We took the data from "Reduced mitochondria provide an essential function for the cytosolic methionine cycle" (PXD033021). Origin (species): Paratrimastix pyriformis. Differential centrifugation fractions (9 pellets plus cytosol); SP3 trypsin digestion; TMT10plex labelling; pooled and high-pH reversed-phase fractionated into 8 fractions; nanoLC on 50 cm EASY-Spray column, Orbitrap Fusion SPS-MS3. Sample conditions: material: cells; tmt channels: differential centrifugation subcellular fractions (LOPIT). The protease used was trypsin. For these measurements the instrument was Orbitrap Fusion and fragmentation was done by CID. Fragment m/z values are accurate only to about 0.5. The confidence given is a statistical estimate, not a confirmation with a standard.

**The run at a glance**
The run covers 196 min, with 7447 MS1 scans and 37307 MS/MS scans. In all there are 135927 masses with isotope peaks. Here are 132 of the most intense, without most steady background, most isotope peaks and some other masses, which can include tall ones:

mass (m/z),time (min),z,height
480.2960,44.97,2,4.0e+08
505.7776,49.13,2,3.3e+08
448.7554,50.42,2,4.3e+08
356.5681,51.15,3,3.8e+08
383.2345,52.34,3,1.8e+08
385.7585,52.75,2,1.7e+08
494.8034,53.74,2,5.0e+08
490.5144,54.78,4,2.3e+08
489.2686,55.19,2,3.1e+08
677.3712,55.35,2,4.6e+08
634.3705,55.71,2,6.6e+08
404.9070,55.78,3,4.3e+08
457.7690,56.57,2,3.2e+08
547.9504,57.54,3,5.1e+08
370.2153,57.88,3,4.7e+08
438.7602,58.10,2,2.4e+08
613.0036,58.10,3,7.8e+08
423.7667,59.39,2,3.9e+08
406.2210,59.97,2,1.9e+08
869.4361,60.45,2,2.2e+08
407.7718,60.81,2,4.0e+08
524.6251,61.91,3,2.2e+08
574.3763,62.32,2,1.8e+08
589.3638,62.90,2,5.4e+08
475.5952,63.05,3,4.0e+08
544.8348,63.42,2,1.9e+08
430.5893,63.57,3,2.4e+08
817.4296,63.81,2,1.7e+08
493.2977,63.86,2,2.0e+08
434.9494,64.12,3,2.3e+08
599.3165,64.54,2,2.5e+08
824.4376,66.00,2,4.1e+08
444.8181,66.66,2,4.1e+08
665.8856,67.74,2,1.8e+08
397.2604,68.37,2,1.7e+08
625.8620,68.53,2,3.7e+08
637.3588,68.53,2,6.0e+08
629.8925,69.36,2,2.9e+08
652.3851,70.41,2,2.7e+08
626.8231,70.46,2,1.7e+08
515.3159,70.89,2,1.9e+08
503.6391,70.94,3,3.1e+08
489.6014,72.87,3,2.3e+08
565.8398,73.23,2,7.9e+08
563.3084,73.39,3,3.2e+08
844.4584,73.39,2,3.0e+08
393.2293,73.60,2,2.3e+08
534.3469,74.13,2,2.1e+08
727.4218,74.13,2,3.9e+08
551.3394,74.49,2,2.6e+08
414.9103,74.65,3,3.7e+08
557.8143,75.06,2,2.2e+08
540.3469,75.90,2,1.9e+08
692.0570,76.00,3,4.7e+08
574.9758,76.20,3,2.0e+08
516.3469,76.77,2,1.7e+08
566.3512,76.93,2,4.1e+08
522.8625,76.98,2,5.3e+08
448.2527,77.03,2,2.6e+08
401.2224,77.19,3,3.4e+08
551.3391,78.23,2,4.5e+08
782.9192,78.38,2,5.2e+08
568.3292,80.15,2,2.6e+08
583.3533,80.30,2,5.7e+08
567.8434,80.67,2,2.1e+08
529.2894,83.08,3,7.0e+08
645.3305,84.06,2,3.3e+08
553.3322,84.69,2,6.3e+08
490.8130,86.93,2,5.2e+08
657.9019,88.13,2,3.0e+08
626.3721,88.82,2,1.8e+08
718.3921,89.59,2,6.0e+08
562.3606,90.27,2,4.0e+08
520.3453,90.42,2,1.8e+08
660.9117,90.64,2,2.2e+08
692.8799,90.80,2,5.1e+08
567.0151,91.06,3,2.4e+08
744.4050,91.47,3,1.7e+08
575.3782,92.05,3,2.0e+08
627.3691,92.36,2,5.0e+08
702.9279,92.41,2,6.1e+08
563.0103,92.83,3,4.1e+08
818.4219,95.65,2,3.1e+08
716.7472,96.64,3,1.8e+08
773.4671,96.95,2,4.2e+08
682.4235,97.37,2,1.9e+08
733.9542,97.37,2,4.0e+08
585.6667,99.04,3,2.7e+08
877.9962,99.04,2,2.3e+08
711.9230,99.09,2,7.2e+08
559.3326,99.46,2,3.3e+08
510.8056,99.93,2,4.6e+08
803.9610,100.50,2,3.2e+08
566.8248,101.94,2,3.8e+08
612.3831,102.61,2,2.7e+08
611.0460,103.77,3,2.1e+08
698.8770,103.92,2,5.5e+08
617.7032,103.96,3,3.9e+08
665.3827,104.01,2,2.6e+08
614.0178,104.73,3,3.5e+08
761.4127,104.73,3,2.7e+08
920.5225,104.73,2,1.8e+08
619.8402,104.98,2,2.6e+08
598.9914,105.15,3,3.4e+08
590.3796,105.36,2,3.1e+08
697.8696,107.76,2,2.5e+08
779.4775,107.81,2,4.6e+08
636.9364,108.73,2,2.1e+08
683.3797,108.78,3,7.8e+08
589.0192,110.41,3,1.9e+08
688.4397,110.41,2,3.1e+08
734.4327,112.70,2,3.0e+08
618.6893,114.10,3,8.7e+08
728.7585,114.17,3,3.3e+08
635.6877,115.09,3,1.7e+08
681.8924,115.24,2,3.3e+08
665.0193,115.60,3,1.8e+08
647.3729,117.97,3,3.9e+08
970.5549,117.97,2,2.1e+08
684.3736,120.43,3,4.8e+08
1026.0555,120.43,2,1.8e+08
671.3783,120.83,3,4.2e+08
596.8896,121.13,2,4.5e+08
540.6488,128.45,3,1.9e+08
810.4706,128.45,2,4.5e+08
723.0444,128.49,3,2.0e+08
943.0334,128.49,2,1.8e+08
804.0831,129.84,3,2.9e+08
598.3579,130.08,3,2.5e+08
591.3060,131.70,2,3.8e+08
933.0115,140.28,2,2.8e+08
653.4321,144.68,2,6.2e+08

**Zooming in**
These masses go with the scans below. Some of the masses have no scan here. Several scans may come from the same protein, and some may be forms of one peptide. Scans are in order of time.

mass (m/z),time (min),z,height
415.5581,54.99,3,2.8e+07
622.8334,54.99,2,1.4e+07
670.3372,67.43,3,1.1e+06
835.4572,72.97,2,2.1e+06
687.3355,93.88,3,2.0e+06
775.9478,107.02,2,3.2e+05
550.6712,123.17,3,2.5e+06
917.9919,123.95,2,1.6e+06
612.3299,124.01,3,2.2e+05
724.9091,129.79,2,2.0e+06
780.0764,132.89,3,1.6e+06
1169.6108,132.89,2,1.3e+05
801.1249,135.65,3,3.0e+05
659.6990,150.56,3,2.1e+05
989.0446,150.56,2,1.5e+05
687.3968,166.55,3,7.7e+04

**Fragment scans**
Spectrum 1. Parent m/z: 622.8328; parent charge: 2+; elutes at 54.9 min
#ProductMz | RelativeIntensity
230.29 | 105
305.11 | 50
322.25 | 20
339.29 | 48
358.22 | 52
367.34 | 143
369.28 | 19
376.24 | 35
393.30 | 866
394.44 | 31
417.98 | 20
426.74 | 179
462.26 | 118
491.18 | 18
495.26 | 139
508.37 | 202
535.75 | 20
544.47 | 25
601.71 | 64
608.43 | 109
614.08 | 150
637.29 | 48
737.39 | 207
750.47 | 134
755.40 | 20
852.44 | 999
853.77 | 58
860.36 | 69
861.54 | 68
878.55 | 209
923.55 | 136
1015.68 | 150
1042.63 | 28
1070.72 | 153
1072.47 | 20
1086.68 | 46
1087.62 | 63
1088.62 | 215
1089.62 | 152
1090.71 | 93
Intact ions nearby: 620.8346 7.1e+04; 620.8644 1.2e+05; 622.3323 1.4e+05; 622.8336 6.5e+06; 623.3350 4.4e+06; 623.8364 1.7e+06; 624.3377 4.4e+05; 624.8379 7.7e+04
Ion assignments: y2 +FR (322.25), y3 +A (393.30), y4 +D (508.37), y5 +E (637.29), y6 +I (750.47), y7 +Q (878.55), b1 +[TMT6plex]-H (367.34), b2 +Q (495.26), b3 +I (608.43), b4 +E (737.39), b5 +D (852.44), b5²⁺ (426.74), b6 +A (923.55), b6²⁺ (462.26), b7 +F (1070.72), y3-NH3 (376.24), y7-H2O (860.36), a1 (339.29), a7 (1042.63), precursor-H2O²⁺ (614.08), y3 iso1 (394.44)
Proposed sequence: [TMT6plex]-HQIEDAFR
Certainty: near certain

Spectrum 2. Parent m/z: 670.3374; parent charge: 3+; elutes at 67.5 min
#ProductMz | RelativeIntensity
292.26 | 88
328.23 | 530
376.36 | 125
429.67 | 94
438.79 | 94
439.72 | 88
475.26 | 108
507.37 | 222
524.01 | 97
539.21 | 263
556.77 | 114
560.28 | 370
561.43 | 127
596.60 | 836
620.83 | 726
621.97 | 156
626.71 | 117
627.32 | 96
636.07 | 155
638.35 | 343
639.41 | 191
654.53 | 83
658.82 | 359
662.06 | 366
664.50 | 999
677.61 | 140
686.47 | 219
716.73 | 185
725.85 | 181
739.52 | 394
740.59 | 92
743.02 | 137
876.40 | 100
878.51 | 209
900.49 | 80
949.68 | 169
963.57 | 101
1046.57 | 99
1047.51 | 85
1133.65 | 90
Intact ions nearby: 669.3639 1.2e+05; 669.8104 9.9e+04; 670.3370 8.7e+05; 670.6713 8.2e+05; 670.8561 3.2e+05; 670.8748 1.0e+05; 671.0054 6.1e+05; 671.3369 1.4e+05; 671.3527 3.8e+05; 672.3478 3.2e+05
Ion assignments: y1 +K[TMT6plex] (376.36), y2 +M (507.37), y3 +M (638.35), y4 +T (739.52), y5 +H (876.40), y5²⁺ (438.79), y6 +S (963.57), y10²⁺ (725.85), b3 +[TMT6plex]-TND (560.28), b7 (1046.57), b7²⁺ (524.01), b8 +S (1133.65), b9²⁺ +H (636.07), b10²⁺ +T (686.47), b10-H2O²⁺ (677.61), b11-H2O²⁺ (743.02), precursor-H2O³⁺ (664.50), b3 iso1 (561.43), y4 iso1 (740.59)
Proposed sequence: [TMT6plex]-TNDNPQFSHTMMK[TMT6plex]
Certainty: very likely

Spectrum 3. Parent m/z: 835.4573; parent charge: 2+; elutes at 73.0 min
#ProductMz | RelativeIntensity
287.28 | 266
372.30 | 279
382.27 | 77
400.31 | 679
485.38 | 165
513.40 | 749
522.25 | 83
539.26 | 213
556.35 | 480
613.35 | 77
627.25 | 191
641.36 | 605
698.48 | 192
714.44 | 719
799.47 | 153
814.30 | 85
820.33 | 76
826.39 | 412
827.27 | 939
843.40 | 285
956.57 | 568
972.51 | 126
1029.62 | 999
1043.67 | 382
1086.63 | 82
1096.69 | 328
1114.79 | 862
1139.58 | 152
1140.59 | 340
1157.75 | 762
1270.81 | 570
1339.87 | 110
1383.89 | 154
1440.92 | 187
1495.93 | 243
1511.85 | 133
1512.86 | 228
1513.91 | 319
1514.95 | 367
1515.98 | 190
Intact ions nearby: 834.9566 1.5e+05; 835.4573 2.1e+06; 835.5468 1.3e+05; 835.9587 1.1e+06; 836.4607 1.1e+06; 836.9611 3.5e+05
Ion assignments: y5 (556.35), y6 +A (627.25), y7 +S (714.44), y8 +E (843.40), y9 +E (972.51), y10 +G (1029.62), y11 +Q (1157.75), y12 +I (1270.81), y13 +L (1383.89), b1 +[TMT6plex]-G (287.28), b2 +L (400.31), b3 +I (513.40), b4 +Q (641.36), b5 +G (698.48), b7 +EE (956.57), b8 +S (1043.67), b9 +A (1114.79), b11 +PQ (1339.87), b13 +GV (1495.93), y5-NH3 (539.26), y11-H2O (1139.58), b2-H2O (382.27), b9-H2O (1096.69), a2 (372.30), a3 (485.38), a4 (613.35), a6 (799.47), a9 (1086.63), precursor-H2O²⁺ (826.39)
Proposed sequence: [TMT6plex]-GLIQGEESAPQGVR
Certainty: near certain

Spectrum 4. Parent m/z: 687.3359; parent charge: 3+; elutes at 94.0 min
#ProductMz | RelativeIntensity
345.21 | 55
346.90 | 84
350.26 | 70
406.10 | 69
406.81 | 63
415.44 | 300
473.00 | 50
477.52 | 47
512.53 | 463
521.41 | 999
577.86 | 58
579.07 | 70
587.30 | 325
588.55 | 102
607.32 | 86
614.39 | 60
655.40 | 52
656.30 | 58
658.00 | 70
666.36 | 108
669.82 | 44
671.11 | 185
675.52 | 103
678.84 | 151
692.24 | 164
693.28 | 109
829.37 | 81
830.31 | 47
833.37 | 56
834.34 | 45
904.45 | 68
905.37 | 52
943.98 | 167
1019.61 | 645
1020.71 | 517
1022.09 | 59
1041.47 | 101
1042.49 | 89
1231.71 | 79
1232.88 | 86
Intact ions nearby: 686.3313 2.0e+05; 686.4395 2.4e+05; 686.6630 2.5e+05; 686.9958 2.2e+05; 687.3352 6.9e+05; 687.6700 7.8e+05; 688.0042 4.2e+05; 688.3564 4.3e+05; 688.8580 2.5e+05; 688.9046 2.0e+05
Ion assignments: y5 (692.24), y5²⁺ (346.90), y6 +H (829.37), y6²⁺ (415.44), y7²⁺ +D (473.00), y8 +P (1041.47), y8²⁺ (521.41), y9²⁺ +D (579.07), y10²⁺ +A (614.39), b1 +[TMT6plex]-D (345.21), b3 +LE (587.30), b5 +VF (833.37), b6 +A (904.45), b7 +D (1019.61), b9 +PD (1231.71), y11-H2O²⁺ (678.84), b9-H2O²⁺ (607.32), y6 iso1 (830.31), b7 iso1 (1020.71)
Proposed sequence: [TMT6plex]-DLEVFADPDHPQYER
Certainty: near certain

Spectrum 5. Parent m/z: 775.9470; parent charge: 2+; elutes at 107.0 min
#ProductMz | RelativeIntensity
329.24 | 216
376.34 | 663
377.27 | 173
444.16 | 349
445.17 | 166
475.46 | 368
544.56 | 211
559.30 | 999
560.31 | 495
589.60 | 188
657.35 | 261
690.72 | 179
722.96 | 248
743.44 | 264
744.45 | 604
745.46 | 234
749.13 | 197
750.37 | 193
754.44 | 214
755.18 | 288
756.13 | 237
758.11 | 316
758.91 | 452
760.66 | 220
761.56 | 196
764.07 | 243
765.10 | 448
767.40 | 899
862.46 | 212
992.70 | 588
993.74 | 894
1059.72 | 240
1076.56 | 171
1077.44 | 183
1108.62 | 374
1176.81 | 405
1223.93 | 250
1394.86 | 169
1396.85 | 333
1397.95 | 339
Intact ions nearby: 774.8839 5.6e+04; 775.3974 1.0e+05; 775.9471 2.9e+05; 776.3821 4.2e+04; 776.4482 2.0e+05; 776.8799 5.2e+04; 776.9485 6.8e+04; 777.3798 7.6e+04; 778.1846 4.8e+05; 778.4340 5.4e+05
Ion assignments: y1 +K[TMT6plex] (376.34), y2 +V (475.46), y5 +ATL (760.66), y7 +TM (992.70), b1 +[TMT6plex]-V (329.24), b3 +DD (559.30), b6 +TMA (862.46), b8 +TL (1076.56), precursor-H2O²⁺ (767.40), y1 iso1 (377.27), b3 iso1 (560.31)
Proposed sequence: [TMT6plex]-VDDTMATLVK[TMT6plex]
Certainty: near certain

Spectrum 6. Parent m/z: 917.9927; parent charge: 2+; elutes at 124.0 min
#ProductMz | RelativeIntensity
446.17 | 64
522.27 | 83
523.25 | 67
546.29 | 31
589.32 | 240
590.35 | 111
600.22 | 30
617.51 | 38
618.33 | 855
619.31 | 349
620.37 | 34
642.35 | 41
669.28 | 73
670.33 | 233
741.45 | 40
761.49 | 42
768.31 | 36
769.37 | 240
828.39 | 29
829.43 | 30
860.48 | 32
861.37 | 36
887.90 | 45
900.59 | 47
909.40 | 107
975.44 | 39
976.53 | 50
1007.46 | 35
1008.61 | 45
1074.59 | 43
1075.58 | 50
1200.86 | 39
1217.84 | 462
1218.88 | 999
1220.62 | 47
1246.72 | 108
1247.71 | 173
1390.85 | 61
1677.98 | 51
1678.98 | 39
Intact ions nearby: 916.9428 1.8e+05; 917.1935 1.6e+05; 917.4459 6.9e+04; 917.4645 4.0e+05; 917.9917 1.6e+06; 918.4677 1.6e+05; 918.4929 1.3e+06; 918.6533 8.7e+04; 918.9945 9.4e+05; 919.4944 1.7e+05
Ion assignments: y5 (589.32), y7 +GD (761.49), y8 +V (860.48), y9 +F (1007.46), y11 +PL (1217.84), b2 +[TMT6plex]-SE (446.17), b4 +GD (618.33), b6 +PL (828.39), b7 +F (975.44), b8 +V (1074.59), b10 +GD (1246.72), b4-H2O (600.22), b4 iso1 (619.31)
Proposed sequence: [TMT6plex]-SEGDPLFVGDTISLR
Certainty: very likely

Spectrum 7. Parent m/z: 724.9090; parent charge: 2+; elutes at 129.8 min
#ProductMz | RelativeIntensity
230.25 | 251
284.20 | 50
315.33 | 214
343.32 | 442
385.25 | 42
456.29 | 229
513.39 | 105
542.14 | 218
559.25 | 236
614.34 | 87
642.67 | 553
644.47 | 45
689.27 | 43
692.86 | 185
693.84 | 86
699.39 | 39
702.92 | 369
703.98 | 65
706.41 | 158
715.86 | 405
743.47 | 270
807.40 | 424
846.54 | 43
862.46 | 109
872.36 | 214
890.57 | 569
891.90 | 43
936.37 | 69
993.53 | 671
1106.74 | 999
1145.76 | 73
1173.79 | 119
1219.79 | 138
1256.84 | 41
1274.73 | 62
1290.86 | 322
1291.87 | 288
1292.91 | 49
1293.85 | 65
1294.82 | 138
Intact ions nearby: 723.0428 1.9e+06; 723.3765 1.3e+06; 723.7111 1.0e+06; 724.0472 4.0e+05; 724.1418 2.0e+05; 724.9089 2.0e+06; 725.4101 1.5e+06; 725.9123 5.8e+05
Ion assignments: y4 (559.25), y5 +F (706.41), y6 +T (807.40), y7 +E (936.37), y8 +G (993.53), y9 +L (1106.74), b1 +[TMT6plex]-I (343.32), b2 +L (456.29), b3 +G (513.39), b5 +ET (743.47), b6 +F (890.57), b8 +PW (1173.79), b9 +T (1274.73), y5-NH3 (689.27), b9-H2O (1256.84), a1 (315.33), a4 (614.34), a8 (1145.76), precursor-H2O²⁺ (715.86)
Proposed sequence: [TMT6plex]-ILGETFPWTR
Certainty: near certain

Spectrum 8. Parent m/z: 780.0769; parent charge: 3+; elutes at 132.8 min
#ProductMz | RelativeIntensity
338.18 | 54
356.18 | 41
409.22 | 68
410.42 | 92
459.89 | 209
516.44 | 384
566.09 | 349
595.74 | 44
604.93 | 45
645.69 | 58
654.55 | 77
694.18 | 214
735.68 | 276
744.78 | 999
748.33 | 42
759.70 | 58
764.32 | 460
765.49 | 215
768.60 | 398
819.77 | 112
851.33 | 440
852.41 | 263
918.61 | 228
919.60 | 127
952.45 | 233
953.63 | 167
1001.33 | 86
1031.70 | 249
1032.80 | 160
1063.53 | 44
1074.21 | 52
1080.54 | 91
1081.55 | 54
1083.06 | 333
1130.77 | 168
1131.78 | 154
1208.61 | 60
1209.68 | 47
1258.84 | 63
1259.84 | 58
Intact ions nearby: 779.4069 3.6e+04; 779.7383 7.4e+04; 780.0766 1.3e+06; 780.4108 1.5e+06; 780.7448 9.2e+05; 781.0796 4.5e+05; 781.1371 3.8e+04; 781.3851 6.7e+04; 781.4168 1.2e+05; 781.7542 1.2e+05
Ion assignments: y2 +YR (338.18), y3 +A (409.22), y6 +PEE (764.32), y7 +S (851.33), y8 +T (952.45), y9 +Q (1080.54), y10 +Q (1208.61), y10²⁺ (604.93), y11²⁺ +V (654.55), b4 (748.33), b5²⁺ +A (410.42), b6 +V (918.61), b6²⁺ (459.89), b7 +I (1031.70), b7²⁺ (516.44), b8 +V (1130.77), b8²⁺ (566.09), b9 +Q (1258.84), b10²⁺ +Q (694.18), b11²⁺ +T (744.78), b16²⁺ (1001.33), y9-NH3 (1063.53), b11-H2O²⁺ (735.68), y6 iso1 (765.49), y7 iso1 (852.41), b6 iso1 (919.60), y8 iso1 (953.63), b7 iso1 (1032.80), y9 iso1 (1081.55), y10 iso1 (1209.68), b9 iso1 (1259.84)
Proposed sequence: [TMT6plex]-EFLEAVIVQQTSPEEAYR
Certainty: near certain

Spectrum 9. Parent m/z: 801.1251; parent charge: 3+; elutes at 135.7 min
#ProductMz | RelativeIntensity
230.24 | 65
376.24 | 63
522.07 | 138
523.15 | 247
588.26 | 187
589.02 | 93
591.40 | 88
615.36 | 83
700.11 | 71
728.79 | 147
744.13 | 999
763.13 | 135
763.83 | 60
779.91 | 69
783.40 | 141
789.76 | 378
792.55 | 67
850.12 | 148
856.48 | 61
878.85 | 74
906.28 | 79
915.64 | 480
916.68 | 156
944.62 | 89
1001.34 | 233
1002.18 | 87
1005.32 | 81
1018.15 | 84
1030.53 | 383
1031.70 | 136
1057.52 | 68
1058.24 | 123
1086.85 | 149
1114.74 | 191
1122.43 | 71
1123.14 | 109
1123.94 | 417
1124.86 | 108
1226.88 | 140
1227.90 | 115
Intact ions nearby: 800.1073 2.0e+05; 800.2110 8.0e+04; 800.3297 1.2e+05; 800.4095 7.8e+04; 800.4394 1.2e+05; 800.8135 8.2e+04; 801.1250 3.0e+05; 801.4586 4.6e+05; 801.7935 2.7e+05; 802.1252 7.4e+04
Ion assignments: y8 (915.64), y11 +PVD (1226.88), b4 (615.36), b5 +L (728.79), b7 +AG (856.48), b12²⁺ (744.13), b14²⁺ +LV (850.12), b17²⁺ +MGN (1001.34), b18²⁺ +I (1057.52), y9 or y19²⁺ (1030.53), y8 iso1 (916.68), y11 iso1 (1227.90)
Proposed sequence: [TMT6plex]-IGSQLAGYRPVDLVMGNIIR
Certainty: very likely

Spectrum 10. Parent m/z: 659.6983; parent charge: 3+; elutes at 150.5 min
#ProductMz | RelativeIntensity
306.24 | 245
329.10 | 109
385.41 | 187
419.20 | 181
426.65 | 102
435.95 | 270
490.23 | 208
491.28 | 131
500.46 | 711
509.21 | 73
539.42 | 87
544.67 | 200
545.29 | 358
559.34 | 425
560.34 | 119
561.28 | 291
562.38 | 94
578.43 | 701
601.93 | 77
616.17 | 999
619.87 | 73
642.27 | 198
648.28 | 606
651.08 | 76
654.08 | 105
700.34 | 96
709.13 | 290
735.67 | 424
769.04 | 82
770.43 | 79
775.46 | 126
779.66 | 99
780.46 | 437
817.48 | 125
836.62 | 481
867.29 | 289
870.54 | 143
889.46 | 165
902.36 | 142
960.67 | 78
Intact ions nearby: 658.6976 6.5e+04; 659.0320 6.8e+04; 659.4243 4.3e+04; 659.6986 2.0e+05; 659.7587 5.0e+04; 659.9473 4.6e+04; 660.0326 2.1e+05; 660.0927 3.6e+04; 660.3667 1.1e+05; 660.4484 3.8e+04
Ion assignments: y2 +MR (306.24), y3 +L (419.20), y4 +A (490.23), y5 +A (561.28), y7 +LT (775.46), y8 +N (889.46), y9 +A (960.67), b4 (559.34), b6²⁺ +PL (385.41), b7 +T (870.54), b8²⁺ +F (509.21), b9²⁺ +A (545.29), b10²⁺ +N (601.93), b12²⁺ +LT (709.13), b15²⁺ +AAL (836.62), b8-H2O²⁺ (500.46), b13-H2O²⁺ (735.67), precursor-H2O³⁺ (654.08), b4 iso1 (560.34), y5 iso1 (562.38)
Proposed sequence: [TMT6plex]-GTGNPLTFANLTAALMR
Certainty: near certain

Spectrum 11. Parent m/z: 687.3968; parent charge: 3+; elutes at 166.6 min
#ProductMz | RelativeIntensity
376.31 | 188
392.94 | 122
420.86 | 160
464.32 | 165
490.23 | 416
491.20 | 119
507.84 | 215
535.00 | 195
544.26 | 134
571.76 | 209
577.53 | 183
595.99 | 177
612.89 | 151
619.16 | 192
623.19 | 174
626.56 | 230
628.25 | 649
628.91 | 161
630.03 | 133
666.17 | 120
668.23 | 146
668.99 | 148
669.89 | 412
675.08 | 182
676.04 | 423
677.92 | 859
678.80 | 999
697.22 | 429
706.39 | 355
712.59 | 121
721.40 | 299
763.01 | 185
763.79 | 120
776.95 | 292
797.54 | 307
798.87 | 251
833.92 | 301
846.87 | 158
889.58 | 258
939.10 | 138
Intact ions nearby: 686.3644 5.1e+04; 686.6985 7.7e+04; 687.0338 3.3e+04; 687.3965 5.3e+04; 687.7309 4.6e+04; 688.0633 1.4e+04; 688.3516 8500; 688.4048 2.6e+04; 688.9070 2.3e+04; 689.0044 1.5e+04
Ion assignments: y4 (490.23), y5 +E (619.16), y6 +S (706.39), y12²⁺ (678.80), b8²⁺ (571.76), b9²⁺ +L (628.25), b10²⁺ +V (677.92), b11²⁺ +S (721.40), b10-H2O²⁺ (668.99), b11-H2O²⁺ (712.59)
Proposed sequence: [TMT6plex]-NFITPLVQLVSEPAFR
Certainty: very likely

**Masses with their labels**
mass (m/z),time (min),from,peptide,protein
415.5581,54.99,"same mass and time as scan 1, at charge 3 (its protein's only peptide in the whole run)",[TMT6plex]-HQIEDAFR,Serine/arginine-rich splicing factor RS2Z32 (A0ABQ8U912) (rests on one peptide)
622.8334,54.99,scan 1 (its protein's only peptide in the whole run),[TMT6plex]-HQIEDAFR,Serine/arginine-rich splicing factor RS2Z32 (A0ABQ8U912) (rests on one peptide)
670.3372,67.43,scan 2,[TMT6plex]-TNDNPQFSHTMMK[TMT6plex],Tetratricopeptide repeat protein 30A (A0ABQ8UNL4)
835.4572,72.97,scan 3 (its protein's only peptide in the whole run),[TMT6plex]-GLIQGEESAPQGVR,Spindle assembly abnormal protein 6 (A0ABQ8UTF6) (rests on one peptide)
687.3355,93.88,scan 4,[TMT6plex]-DLEVFADPDHPQYER,Inositol 1 (A0ABQ8UZI5)
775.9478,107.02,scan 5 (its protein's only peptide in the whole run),[TMT6plex]-VDDTMATLVK[TMT6plex],J domain-containing protein (A0ABQ8UC23) (rests on one peptide)
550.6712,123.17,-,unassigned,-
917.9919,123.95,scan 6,[TMT6plex]-SEGDPLFVGDTISLR,Inositol 1 (A0ABQ8UZI5)
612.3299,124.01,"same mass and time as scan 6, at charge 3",[TMT6plex]-SEGDPLFVGDTISLR,Inositol 1 (A0ABQ8UZI5)
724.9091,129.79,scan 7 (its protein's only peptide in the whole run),[TMT6plex]-ILGETFPWTR,Molybdenum cofactor sulfurase (A0ABQ8US68) (rests on one peptide)
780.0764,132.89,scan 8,[TMT6plex]-EFLEAVIVQQTSPEEAYR,Tetratricopeptide repeat protein 30A (A0ABQ8UNL4)
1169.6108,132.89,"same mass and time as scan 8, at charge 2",[TMT6plex]-EFLEAVIVQQTSPEEAYR,Tetratricopeptide repeat protein 30A (A0ABQ8UNL4)
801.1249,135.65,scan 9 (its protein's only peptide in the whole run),[TMT6plex]-IGSQLAGYRPVDLVMGNIIR,Translation initiation factor eIF2B subunit beta (A0ABQ8UGE5) (rests on one peptide)
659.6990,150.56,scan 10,[TMT6plex]-GTGNPLTFANLTAALMR,Inositol 1 (A0ABQ8UZI5)
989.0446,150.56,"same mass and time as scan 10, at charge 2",[TMT6plex]-GTGNPLTFANLTAALMR,Inositol 1 (A0ABQ8UZI5)
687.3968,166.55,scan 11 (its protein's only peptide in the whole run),[TMT6plex]-NFITPLVQLVSEPAFR,RING-type domain-containing protein (A0ABQ8UU45) (rests on one peptide)

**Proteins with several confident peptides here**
- Scans 2 and 8: 2 peptides of Tetratricopeptide repeat protein 30A (PAPYR_3012, A0ABQ8UNL4). These scans cover residues 103-115 and 304-321 of its 623 residues.
- Scans 4, 6 and 10: 3 peptides of Inositol 1 (PAPYR_211, A0ABQ8UZI5). These scans cover residues 104-118, 1777-1791 and 1808-1824 of its 3476 residues.